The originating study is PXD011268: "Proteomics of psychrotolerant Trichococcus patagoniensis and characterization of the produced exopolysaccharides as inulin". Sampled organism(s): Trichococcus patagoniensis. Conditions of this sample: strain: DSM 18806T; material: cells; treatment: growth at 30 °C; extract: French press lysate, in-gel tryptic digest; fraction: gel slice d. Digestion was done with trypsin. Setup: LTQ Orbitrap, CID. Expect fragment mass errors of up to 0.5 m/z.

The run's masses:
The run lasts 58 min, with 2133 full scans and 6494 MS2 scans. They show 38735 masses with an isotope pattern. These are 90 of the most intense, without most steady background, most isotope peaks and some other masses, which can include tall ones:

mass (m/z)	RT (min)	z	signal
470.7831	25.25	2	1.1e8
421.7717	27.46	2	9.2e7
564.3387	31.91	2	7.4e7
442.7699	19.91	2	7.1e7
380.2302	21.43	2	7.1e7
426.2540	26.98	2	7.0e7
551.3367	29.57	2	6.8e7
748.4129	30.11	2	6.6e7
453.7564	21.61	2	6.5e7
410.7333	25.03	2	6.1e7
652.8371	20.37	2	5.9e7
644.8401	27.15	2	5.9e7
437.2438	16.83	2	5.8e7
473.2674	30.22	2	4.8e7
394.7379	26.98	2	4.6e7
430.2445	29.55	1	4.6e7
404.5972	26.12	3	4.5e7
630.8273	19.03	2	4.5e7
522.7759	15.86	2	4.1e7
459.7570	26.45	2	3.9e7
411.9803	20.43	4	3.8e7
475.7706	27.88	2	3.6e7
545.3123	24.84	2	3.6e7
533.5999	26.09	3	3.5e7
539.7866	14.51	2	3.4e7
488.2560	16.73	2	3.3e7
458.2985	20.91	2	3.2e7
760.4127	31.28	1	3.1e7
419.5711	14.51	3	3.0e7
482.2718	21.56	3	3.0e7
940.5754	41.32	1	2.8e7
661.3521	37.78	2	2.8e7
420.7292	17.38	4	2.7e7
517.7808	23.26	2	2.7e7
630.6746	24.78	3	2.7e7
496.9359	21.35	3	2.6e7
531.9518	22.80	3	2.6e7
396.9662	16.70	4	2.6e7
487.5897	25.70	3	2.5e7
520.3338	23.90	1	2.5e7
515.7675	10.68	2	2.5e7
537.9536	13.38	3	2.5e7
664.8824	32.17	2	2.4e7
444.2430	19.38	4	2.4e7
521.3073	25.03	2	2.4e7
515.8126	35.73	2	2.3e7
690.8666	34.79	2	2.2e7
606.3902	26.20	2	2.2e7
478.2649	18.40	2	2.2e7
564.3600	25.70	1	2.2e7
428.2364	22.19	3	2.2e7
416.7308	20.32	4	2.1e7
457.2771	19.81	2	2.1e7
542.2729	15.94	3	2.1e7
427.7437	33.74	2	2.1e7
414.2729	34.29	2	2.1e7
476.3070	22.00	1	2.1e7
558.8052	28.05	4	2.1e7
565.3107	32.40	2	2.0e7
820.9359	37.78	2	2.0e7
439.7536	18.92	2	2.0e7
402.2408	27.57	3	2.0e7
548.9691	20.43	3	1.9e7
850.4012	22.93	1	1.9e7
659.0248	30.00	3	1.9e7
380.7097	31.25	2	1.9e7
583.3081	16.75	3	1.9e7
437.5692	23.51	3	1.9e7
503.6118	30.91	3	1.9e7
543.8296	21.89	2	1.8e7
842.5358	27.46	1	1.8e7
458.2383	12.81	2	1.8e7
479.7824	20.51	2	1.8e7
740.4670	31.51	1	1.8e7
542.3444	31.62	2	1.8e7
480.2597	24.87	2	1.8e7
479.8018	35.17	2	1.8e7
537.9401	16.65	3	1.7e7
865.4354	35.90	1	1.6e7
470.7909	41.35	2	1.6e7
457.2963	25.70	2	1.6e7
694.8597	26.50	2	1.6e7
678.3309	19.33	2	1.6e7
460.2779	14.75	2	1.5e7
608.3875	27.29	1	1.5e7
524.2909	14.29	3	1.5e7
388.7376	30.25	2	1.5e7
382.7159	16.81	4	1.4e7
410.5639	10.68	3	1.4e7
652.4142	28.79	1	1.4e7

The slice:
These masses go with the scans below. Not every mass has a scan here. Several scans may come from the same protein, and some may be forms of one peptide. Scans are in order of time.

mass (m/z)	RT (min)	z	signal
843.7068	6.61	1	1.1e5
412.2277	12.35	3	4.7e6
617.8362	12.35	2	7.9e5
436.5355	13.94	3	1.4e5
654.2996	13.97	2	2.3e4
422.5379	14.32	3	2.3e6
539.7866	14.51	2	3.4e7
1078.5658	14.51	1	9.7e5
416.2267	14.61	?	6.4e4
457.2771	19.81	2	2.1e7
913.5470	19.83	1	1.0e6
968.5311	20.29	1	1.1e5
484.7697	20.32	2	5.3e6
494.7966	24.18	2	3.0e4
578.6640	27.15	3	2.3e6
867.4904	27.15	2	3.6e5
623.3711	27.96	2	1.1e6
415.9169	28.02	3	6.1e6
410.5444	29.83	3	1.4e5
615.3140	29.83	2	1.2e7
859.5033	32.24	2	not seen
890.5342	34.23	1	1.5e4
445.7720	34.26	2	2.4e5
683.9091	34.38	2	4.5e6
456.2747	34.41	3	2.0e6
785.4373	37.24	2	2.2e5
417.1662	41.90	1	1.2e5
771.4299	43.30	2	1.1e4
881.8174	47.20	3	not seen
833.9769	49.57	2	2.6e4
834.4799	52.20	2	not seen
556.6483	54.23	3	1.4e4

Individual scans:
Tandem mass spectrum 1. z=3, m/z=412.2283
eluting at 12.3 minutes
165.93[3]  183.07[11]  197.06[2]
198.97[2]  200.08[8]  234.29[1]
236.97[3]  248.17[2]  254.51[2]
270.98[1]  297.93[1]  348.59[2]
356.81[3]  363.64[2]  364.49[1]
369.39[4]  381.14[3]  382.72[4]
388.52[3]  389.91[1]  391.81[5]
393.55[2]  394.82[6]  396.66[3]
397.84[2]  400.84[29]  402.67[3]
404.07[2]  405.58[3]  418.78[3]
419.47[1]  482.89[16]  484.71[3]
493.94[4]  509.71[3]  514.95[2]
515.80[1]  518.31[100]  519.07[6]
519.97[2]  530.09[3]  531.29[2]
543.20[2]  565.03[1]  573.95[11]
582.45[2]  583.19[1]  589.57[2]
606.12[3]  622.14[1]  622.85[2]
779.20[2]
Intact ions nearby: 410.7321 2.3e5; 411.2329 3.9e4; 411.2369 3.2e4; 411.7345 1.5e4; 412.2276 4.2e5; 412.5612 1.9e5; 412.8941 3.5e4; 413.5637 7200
Peak labels: y9++ = 518.31 | y8++ = 482.89 | b2-NH3 = 183.07 | b2 = 200.08 | y7++ = 418.78 | b4-H2O = 381.14
Putative peptide: AQAQYIATGRR
Conf.: almost certain
Other possibilities: nothing close

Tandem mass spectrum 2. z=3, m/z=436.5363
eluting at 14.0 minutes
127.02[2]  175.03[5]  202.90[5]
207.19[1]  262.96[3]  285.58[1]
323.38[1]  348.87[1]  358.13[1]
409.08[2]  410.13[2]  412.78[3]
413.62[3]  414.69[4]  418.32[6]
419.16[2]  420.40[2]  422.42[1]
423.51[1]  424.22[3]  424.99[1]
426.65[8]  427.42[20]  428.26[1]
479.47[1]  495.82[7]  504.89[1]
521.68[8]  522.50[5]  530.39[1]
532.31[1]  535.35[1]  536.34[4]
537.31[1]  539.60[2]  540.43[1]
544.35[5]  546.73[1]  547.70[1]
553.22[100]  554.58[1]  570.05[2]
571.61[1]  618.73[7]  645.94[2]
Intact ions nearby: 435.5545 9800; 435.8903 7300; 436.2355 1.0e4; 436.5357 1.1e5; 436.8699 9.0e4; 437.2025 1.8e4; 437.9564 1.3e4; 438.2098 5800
Peak labels: y9++ = 553.22 | y8++ = 495.82 | y10++ = 618.73
Putative peptide: AMDSNDLEKER
Conf.: highly likely
Other possibilities: nothing close

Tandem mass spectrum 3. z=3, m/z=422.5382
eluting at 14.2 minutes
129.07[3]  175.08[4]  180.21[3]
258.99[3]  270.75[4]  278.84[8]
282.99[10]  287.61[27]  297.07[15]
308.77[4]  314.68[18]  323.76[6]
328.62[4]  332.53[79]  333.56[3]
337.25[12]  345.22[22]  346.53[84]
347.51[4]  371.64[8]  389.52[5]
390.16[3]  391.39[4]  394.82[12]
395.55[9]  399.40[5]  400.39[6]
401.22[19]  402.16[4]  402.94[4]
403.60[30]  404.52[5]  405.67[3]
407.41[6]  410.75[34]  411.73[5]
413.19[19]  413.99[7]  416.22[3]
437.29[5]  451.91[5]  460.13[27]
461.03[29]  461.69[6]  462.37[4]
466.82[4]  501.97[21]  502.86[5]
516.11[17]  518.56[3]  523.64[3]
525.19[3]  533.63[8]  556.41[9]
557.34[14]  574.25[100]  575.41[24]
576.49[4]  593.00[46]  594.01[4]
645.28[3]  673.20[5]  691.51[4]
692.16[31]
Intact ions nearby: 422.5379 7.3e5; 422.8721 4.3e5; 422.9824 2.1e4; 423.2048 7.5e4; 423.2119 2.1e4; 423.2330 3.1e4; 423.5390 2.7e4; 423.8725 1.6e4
Peak labels: b6 = 574.25 | y6++ = 346.53 | y5 = 593.00 | y6 = 692.16 | y8++ = 403.60 | y9++ = 461.03 | b6++ = 287.61 | b4 = 460.13 | b6 iso1 = 575.41 | b9-H2O++ = 413.19 | y5++ = 297.07 | y8-H2O++ = 394.82 | b7++ = 337.25 | b7 = 673.20 | y5 iso1 = 594.01 | y1 = 175.08
Putative peptide: DETNGGVVATM[+15.9949]R
Conf.: more likely than not
Other possibilities: nothing close

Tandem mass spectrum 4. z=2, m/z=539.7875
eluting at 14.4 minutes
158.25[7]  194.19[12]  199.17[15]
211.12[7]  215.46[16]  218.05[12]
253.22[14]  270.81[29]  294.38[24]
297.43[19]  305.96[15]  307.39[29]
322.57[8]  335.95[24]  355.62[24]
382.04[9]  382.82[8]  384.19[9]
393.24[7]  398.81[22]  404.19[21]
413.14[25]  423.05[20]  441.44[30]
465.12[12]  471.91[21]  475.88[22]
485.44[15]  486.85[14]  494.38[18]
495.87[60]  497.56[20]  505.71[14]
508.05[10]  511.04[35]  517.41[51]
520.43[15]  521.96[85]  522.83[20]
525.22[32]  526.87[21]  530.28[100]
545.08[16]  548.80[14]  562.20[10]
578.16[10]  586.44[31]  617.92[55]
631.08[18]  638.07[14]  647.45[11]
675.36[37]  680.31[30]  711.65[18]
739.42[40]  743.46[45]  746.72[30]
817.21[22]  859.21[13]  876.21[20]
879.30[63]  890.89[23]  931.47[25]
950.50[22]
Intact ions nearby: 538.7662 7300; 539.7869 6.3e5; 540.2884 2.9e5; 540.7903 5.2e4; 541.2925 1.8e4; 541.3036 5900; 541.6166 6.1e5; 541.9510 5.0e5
Peak labels: precursor-H2O++ = 530.28 | y8 = 879.30 | y5 = 517.41 | b6 = 675.36 | y6 = 680.31 | y4 = 404.19 | b3-H2O = 253.22 | b5 = 562.20 | b4-NH3 = 382.04 | y1-NH3 = 158.25
Putative peptide: AQAQYIATGR
Conf.: almost certain
Other possibilities: nothing close

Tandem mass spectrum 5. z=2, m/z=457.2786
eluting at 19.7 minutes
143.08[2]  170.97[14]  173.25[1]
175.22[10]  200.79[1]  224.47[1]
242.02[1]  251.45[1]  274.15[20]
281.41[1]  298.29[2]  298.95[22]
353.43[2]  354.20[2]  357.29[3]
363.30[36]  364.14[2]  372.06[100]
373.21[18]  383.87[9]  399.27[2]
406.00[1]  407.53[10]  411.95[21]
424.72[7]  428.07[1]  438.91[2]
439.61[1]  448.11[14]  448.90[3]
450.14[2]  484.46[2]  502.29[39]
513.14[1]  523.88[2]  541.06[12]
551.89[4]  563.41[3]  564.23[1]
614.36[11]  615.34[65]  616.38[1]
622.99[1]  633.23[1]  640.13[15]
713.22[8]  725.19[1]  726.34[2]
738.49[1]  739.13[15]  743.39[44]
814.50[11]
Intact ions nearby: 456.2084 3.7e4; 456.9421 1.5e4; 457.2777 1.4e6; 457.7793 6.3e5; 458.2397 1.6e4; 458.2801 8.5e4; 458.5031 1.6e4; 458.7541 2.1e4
Peak labels: y6++ = 372.06 | y5 = 615.34 | y6 = 743.39 | y4 = 502.29 | y6-H2O++ = 363.30 | b3 = 298.95 | y2 = 274.15 | b6 = 640.13 | b2 = 170.97 | precursor-H2O++ = 448.11 | b5 = 541.06 | y7 = 814.50 | y1 = 175.22 | a2 = 143.08 | y6-NH3 = 726.34 | y5 iso1 = 616.38
Putative peptide: VAQIEVVR
Conf.: almost certain
Other possibilities: nothing close

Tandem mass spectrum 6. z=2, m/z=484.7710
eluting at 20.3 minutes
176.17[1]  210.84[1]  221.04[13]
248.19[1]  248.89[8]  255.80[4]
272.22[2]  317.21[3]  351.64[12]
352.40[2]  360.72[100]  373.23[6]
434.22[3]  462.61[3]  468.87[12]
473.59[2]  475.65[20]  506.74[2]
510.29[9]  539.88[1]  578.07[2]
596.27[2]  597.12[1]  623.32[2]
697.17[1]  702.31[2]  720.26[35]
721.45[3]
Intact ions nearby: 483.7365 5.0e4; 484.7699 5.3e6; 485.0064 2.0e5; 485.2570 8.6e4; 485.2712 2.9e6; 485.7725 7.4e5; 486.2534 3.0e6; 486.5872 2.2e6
Peak labels: y6++ = 360.72 | y6 = 720.26 | precursor-H2O++ = 475.65 | a2 = 221.04 | y6-H2O++ = 351.64 | y4 = 510.29 | b2 = 248.89 | y3 = 373.23 | y4++ = 255.80 | y6 iso1 = 721.45 | y7++ = 434.22 | b5 = 596.27 | y2 = 272.22
Putative peptide: TFPLHTPR
Conf.: almost certain
Other possibilities: nothing close

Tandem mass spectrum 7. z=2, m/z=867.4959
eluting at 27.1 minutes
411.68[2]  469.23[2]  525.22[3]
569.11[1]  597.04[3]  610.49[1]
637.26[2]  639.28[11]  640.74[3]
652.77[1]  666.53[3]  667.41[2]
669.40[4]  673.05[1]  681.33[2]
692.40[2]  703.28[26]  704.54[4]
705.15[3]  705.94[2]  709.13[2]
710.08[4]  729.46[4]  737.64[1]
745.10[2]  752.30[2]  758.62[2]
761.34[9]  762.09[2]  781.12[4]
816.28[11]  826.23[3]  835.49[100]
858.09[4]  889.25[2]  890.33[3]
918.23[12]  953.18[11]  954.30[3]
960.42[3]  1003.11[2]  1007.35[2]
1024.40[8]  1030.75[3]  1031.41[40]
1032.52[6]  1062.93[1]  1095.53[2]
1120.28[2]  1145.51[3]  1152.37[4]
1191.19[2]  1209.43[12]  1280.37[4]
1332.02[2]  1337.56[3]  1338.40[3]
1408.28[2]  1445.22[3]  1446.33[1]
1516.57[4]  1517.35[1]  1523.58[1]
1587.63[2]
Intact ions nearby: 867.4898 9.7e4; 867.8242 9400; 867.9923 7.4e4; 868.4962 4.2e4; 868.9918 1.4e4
Peak labels: b12 = 1031.41 | y7 = 703.28 | y13 = 1209.43 | b11 = 918.23 | y8 = 816.28 | y9 = 953.18 | b8 = 639.28 | y17++ = 761.34 | y10 = 1024.40 | b12 iso1 = 1032.52 | b10 = 781.12 | y14 = 1280.37 | y12 = 1152.37 | b9 = 710.08 | y15++ = 669.40 | b17 = 1516.57 | y15 = 1337.56 | y14++ = 640.74 | a11 = 890.33 | y9 iso1 = 954.30 | y15 iso1 = 1338.40 | b6 = 525.22 | y11 = 1095.53
Putative peptide: VIIAGAGGAAHLPGM[+15.9949]IAAK
Conf.: almost certain
Other possibilities: nothing close

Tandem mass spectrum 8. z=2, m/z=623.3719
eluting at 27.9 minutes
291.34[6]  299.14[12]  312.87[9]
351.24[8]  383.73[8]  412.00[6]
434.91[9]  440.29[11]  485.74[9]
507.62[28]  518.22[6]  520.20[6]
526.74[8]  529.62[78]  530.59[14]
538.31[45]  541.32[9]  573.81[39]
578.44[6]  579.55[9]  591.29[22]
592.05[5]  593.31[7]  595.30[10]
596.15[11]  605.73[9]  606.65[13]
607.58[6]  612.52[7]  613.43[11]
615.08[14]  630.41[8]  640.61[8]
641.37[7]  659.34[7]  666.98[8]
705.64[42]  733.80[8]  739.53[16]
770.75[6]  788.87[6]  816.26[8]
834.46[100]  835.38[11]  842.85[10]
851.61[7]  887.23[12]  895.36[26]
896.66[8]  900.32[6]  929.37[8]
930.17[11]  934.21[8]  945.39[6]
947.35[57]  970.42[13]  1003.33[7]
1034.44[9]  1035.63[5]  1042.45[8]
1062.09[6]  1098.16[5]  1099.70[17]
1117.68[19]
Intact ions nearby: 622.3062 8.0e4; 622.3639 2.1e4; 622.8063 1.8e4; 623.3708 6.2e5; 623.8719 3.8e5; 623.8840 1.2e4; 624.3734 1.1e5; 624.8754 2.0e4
Against scan 5, the neutral mass is about 332.19 Da heavier. The peaks in common include that scan's b3, b5 and b6. Shifted by that mass, divided by the ion's charge: that scan's y2 to 606.65 (y5 here), y4 to 834.46 (y7 here), y5 to 947.35 (y8 here), y6++ to 538.31 (y9++ here).
Peak labels: y7 = 834.46 | y9-H2O++ = 529.62 | y8 = 947.35 | y9++ = 538.31 | y6 = 705.64 | y10++ = 573.81 | b10 = 1099.70 | b7 = 739.53 | y5 = 606.65 | b3 = 299.14 | y7 iso1 = 835.38 | b5 = 541.32 | b6 = 640.61 | y3 = 351.24 | a6 = 612.52 | y5 iso1 = 607.58
Putative peptide: VAQIEVVRFGK
Conf.: almost certain
Other possibilities: nothing close

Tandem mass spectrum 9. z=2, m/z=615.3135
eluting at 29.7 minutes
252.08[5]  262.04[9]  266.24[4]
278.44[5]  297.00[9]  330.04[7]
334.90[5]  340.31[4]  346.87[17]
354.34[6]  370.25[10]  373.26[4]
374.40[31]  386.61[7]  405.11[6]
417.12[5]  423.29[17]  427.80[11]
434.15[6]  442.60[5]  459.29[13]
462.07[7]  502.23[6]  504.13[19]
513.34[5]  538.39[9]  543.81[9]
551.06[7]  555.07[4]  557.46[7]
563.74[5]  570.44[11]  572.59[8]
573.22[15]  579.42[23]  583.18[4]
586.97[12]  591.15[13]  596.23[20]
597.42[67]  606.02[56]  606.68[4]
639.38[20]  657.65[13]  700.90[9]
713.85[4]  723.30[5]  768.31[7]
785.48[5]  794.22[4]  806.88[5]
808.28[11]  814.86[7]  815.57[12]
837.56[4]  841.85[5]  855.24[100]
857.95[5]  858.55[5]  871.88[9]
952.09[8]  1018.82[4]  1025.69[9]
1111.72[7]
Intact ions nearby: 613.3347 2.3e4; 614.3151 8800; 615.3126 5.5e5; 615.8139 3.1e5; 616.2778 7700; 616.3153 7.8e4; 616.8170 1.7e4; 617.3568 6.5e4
Peak labels: y7 or b8 = 855.24 | precursor-H2O++ = 606.02 | y5 = 639.38 | y9-H2O++ = 504.13 | b6-H2O = 573.22 | b6 = 591.15 | y10++ = 586.97 | b3 = 262.04 | y4 = 538.39 | y6 = 768.31 | b5 = 462.07 | a5 = 434.15 | y9++ = 513.34
Putative peptide: GFGISETYTVR
Conf.: almost certain
Other possibilities: nothing close

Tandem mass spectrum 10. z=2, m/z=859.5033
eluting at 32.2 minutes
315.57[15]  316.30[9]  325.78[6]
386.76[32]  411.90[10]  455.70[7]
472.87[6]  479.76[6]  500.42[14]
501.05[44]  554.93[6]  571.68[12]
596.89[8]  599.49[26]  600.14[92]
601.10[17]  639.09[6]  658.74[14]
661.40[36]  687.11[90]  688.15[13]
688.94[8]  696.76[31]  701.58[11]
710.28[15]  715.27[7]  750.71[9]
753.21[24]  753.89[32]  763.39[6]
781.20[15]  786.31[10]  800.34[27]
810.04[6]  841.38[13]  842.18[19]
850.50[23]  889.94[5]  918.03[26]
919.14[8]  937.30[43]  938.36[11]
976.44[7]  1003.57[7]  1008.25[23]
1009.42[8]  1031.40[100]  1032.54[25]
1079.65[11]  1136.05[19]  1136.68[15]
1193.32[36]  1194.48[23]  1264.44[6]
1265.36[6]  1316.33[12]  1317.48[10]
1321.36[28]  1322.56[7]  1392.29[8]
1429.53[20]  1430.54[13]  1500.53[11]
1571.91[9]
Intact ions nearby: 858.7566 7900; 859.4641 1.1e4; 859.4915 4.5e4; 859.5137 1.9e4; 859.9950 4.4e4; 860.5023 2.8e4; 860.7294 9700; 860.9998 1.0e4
Compared with scan 7, the neutral mass is about 15.99 Da lighter. Recurring here: that scan's b8, b9, b10, b11 and b12. Shifted by that mass: that scan's b17 to 1500.53, y7 to 687.11, y8 to 800.34, y9 to 937.30, y10 to 1008.25.
Peak labels: b12 = 1031.40 | y7 = 687.11 | y9 = 937.30 | y13 = 1193.32 | y15++ = 661.40 | y17++ = 753.89 | y16++ = 696.76 | y15 = 1321.36 | y8 = 800.34 | b11 = 918.03 | b12 iso1 = 1032.54 | y13 iso1 = 1194.48 | precursor-H2O++ = 850.50 | y10 = 1008.25 | b16 = 1429.53 | b9 = 710.28 | b10 = 781.20 | b15++ = 658.74 | y7 iso1 = 688.15 | b16 iso1 = 1430.54 | b15 = 1316.33 | y9 iso1 = 938.36 | b17 = 1500.53 | b18++ = 786.31 | b15 iso1 = 1317.48 | b17++ = 750.71 | y16 = 1392.29 | b11 iso1 = 919.14 | y10 iso1 = 1009.42 | y15 iso1 = 1322.56 | b16++ = 715.27 | b8 = 639.09 | b10-H2O = 763.39 | b3 = 325.78 | y14 = 1264.44 | y18++ = 810.04
Putative peptide: VIIAGAGGAAHLPGMIAAK
Conf.: highly likely
Other possibilities: nothing close

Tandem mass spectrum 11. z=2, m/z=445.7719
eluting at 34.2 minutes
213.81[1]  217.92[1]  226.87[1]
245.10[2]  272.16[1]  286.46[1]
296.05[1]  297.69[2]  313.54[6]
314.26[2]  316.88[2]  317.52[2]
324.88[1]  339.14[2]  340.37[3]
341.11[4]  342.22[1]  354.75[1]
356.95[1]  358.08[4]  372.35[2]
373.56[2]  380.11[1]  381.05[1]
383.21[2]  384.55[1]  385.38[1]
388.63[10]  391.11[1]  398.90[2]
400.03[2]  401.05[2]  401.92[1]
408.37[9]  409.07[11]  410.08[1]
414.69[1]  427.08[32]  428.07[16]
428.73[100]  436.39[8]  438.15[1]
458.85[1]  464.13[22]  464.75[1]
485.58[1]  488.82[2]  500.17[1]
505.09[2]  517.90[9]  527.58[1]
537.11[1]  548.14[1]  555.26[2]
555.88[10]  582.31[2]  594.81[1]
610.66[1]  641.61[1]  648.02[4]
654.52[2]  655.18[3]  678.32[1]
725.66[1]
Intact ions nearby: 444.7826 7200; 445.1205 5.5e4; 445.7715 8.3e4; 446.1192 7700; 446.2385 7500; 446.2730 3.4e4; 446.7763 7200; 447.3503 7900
Peak labels: b4 = 427.08 | y4 = 464.13 | b4-H2O = 409.07 | b6-H2O = 655.18 | y3 = 316.88 | b4-H2O iso1 = 410.08
Putative peptide: EIALFVAK
Conf.: almost certain
Other possibilities: nothing close

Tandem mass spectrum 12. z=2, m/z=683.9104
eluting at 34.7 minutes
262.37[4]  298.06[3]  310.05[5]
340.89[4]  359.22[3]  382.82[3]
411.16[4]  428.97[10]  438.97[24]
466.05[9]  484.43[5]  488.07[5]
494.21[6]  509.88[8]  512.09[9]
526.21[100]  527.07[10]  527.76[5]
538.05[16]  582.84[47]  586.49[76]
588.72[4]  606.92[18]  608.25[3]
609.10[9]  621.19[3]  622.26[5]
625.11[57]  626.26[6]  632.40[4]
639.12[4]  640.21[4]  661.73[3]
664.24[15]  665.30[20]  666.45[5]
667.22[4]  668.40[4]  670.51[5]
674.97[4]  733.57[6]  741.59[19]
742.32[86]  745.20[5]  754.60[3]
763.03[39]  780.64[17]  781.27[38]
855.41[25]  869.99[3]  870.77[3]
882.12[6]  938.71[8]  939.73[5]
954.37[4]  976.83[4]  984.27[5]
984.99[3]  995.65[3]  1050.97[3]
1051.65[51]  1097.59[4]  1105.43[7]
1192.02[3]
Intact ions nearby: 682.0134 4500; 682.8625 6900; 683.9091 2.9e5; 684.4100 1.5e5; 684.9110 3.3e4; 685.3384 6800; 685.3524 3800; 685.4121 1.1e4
Peak labels: y10++ = 526.21 | y7 = 742.32 | y5 = 586.49 | b6 = 625.11 | y10 = 1051.65 | y11++ = 582.84 | b8 = 781.27 | y8 = 855.41 | b7-H2O = 664.24 | b5 = 512.09 | b11 = 1105.43 | b6 iso1 = 626.26 | b5-H2O = 494.21 | y9 = 954.37 | b3-H2O = 298.06
Putative peptide: TTLPVIGVPVQSR
Conf.: almost certain
Other possibilities: nothing close

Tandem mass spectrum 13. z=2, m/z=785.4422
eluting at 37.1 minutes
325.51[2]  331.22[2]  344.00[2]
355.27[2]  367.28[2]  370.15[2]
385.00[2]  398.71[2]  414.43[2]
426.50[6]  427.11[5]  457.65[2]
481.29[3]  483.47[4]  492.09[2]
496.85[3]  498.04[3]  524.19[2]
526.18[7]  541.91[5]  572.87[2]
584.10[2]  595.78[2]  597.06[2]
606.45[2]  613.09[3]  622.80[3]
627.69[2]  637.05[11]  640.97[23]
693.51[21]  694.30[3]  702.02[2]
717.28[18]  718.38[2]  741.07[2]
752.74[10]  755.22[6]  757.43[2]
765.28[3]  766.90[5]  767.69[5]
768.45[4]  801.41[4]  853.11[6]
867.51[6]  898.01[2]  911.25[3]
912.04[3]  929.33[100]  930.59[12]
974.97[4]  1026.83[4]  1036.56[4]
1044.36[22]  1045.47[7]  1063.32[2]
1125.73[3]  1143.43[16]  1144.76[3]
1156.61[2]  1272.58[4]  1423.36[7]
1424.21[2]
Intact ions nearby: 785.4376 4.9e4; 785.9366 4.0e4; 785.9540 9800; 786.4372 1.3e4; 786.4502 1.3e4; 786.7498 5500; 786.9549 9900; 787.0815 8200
Peak labels: y8 = 929.33 | y9 = 1044.36 | y12++ = 693.51 | y6 = 717.28 | y10 = 1143.43 | y11++ = 637.05 | y9 iso1 = 1045.47 | b5 = 526.18 | b8 = 853.11 | b4 = 427.11 | y11 = 1272.58 | a6 = 613.09 | y8-H2O = 911.25 | y6 iso1 = 718.38
Putative peptide: ALLEVDPDFRGPLK
Conf.: almost certain
Other possibilities: nothing close

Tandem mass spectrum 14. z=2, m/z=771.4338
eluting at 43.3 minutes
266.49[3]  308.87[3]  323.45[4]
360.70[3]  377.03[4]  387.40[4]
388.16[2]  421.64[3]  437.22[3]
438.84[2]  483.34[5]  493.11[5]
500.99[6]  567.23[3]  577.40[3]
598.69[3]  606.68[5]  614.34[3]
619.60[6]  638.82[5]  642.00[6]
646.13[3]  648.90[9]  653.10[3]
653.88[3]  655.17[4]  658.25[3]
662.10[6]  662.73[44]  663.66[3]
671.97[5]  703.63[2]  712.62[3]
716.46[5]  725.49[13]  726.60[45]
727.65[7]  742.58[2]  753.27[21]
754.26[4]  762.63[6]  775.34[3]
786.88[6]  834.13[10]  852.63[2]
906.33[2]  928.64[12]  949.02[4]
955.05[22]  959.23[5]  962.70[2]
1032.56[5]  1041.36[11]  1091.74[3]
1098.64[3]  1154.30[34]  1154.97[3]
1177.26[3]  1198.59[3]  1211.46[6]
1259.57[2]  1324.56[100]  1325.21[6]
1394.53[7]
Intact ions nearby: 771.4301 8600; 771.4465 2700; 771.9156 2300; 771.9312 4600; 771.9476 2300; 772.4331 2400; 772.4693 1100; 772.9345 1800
Peak labels: b12 = 1324.56 | b13++ = 726.60 | b12++ = 662.73 | b10 = 1154.30 | b8 = 928.64 | b9 = 1041.36 | y5 = 500.99 | b11 = 1211.46 | b6-NH3 = 655.17 | y6 = 614.34
Putative peptide: LTNDDIKQILGIQA
Conf.: almost certain
Other possibilities: nothing close

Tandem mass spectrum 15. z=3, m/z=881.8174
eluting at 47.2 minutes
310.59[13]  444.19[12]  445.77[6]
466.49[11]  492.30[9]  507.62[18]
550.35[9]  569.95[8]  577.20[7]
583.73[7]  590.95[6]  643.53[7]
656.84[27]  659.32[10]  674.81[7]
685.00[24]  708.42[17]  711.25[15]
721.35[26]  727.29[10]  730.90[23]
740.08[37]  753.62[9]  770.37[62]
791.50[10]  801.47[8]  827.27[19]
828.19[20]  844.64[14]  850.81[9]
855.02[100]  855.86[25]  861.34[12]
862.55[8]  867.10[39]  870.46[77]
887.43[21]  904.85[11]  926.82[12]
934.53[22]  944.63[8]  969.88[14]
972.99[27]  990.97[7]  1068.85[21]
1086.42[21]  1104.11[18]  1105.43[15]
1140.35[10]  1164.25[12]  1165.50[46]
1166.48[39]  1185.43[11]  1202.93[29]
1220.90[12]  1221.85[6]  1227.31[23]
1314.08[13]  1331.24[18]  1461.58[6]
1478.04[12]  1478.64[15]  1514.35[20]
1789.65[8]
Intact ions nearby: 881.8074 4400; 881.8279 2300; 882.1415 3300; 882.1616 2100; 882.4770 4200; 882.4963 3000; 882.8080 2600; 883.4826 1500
Peak labels: y18++ = 870.46 | y16++ = 770.37 | y13 = 1165.50 | y13 iso1 = 1166.48 | b14++ = 740.08 | y14++ = 656.84 | y15++ = 721.35 | b14-H2O++ = 730.90 | b19-H2O++ = 934.53 | b11-H2O = 1086.42 | y17++ = 827.27 | b14 = 1478.64 | b24++ = 1164.25 | y19++ = 926.82 | b25++ or y25-H2O++ = 1220.90 | y18-H2O++ = 861.34 | b12-H2O = 1185.43 | y7 = 659.32 | y13++ = 583.73 | b14-NH3 = 1461.58 | b6 = 590.95
Putative peptide: ALSGM[+15.9949]DSLLSIVQM[+15.9949]PGGVPVATVAIGK
Conf.: highly likely
Other possibilities: nothing close

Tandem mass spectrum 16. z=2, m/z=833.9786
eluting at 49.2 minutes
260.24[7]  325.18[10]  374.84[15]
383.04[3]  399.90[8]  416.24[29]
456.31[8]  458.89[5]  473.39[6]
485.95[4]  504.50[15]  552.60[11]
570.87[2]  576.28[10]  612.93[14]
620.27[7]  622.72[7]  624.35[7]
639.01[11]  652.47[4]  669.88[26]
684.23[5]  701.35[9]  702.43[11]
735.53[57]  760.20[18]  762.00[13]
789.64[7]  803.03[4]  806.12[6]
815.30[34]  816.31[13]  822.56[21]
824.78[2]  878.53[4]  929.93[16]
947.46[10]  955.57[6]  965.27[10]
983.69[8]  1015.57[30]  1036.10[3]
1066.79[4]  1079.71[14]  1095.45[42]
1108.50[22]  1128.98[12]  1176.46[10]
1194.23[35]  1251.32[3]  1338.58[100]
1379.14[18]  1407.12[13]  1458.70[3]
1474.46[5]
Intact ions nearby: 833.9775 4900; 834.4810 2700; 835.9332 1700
Peak labels: y12 = 1338.58 | y7 = 815.30 | y9 = 1015.57 | y3 = 416.24 | y12++ = 669.88 | y7 iso1 = 816.31 | y6 = 702.43 | b11-H2O = 1176.46 | b9-H2O = 947.46 | y4-NH3 = 456.31 | a6 = 624.35 | y4 = 473.39 | y6-H2O = 684.23 | b6 = 652.47 | b10 = 1066.79
Putative peptide: SQLPLIEAITQGQLR
Conf.: almost certain
Other possibilities: nothing close

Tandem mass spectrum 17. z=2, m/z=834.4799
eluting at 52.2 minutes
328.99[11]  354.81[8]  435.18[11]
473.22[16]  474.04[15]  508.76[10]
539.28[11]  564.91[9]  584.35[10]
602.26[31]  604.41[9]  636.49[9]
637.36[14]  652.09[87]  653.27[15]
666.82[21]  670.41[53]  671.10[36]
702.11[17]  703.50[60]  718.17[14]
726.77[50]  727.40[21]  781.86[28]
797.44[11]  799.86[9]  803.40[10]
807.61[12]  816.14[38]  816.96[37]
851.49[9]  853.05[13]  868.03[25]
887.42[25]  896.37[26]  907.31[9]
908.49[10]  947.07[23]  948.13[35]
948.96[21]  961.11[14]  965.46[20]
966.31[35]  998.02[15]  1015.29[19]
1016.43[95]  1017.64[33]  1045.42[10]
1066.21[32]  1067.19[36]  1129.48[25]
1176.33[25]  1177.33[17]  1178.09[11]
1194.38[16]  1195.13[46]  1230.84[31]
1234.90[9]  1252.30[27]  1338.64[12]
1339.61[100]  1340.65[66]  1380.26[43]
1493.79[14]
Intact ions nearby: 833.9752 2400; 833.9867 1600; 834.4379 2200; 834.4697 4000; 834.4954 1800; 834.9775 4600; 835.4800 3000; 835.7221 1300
Peak labels: y12 = 1339.61 | y9 = 1016.43 | b6 = 652.09 | y12 iso1 = 1340.65 | y6 = 703.50 | y12++ = 670.41 | y13++ = 726.77 | y7 = 816.14 | y5 = 602.26 | y10 = 1129.48 | y8 = 887.42 | b9 = 965.46 | b11 = 1194.38 | b6 iso1 = 653.27 | b14 = 1493.79 | b3 = 328.99 | b5 = 539.28 | y9++ = 508.76
Putative peptide: SQLPLIEAITQGQ[+0.9840]LR
Conf.: more likely than not
Other possibilities: SQLPLIEAITQ[+0.9840]GQLR [less likely]
The fragments leave the site open.

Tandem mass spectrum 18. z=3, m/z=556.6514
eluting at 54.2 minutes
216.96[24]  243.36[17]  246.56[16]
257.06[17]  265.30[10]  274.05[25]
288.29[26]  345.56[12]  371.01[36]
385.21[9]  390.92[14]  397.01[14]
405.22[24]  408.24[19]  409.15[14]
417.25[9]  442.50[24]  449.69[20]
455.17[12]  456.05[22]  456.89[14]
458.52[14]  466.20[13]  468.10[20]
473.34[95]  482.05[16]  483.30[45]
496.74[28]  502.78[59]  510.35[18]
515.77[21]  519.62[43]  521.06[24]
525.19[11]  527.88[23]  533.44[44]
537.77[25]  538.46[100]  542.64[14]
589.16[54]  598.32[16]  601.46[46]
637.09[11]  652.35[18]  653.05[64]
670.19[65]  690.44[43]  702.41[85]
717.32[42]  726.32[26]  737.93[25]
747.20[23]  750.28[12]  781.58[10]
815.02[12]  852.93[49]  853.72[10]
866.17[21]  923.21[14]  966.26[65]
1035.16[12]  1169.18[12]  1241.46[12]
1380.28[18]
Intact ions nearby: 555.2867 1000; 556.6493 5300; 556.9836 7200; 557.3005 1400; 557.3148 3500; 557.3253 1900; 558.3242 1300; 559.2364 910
Peak labels: y4 = 473.34 | y6 = 702.41 | y12++ = 670.19 | b11-H2O++ = 589.16 | y5 = 601.46 | b9++ = 483.30 | b13++ = 690.44 | y2 = 288.29 | b14++ = 747.20 | y7++ or b4-H2O = 408.24 | b6 = 652.35 | b7 or y14-H2O++ = 781.58
Putative peptide: SQLPLIEAITQGQLR isolated at M+1
Conf.: more likely than not
Other possibilities: SQ[+0.9840]LPLIEAITQGQLR [less likely]
Deamidation and a 13C precursor both add about 1 Da.

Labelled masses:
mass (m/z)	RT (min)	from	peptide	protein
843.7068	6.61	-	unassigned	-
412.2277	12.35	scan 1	AQAQYIATGRR	rpsI
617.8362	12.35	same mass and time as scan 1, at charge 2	AQAQYIATGRR	rpsI
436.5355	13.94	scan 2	AMDSNDLEKER	bipA
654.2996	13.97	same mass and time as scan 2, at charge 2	AMDSNDLEKER	bipA
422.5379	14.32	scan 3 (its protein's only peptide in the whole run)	DETNGGVVATM[+15.9949]R (uncertain)	UTP--glucose-1-phosphate uridylyltransferase (A0A2T5IQD7), if the peptide is right (rests on one peptide)
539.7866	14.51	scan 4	AQAQYIATGR	rpsI
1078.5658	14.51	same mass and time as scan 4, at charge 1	AQAQYIATGR	rpsI
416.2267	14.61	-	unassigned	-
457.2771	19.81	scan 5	VAQIEVVR	rplS
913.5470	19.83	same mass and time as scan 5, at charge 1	VAQIEVVR	rplS
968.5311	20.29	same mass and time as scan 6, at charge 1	TFPLHTPR	rplS
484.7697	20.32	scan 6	TFPLHTPR	rplS
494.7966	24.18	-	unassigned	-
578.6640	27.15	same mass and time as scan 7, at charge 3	VIIAGAGGAAHLPGM[+15.9949]IAAK	purE
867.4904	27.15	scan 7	VIIAGAGGAAHLPGM[+15.9949]IAAK	purE
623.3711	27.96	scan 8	VAQIEVVRFGK	rplS
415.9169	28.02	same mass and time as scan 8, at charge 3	VAQIEVVRFGK	rplS
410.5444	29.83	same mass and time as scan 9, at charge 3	GFGISETYTVR	rplS
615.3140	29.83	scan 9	GFGISETYTVR	rplS
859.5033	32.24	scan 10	VIIAGAGGAAHLPGMIAAK	purE
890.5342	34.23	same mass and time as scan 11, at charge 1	EIALFVAK	AsnC family transcriptional regulator (A0A2T5IPG7)
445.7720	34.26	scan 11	EIALFVAK	AsnC family transcriptional regulator (A0A2T5IPG7)
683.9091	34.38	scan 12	TTLPVIGVPVQSR	purE
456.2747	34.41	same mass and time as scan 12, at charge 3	TTLPVIGVPVQSR	purE
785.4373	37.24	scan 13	ALLEVDPDFRGPLK	rpsI
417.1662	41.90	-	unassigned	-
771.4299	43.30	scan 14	LTNDDIKQILGIQA	SNF2 family DNA or RNA helicase (A0A2T5IKA2)
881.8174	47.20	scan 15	ALSGM[+15.9949]DSLLSIVQM[+15.9949]PGGVPVATVAIGK	purE
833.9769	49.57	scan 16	SQLPLIEAITQGQLR	rplS
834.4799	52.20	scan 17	SQLPLIEAITQGQ[+0.9840]LR (site uncertain)	rplS
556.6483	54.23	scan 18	SQLPLIEAITQGQLR isolated at M+1 (uncertain)	rplS

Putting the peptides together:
- Scans 1, 4 and 13: 3 peptides of Small ribosomal subunit protein uS9 (rpsI, A0A2T5IHG6). These scans cover residues 2-12 and 86-99 of its 130 residues.
- Scans 5, 6, 8, 9, 16, 17 and 18: 5 peptides of Large ribosomal subunit protein bL19 (rplS, A0A2T5IAE0). These scans cover residues 2-16, 54-64 and 75-93 of its 117 residues.
- Scans 7, 10, 12 and 15: 3 peptides of N5-carboxyaminoimidazole ribonucleotide mutase (purE, A0A2T5IIJ6). These scans cover residues 60-118 of its 162 residues.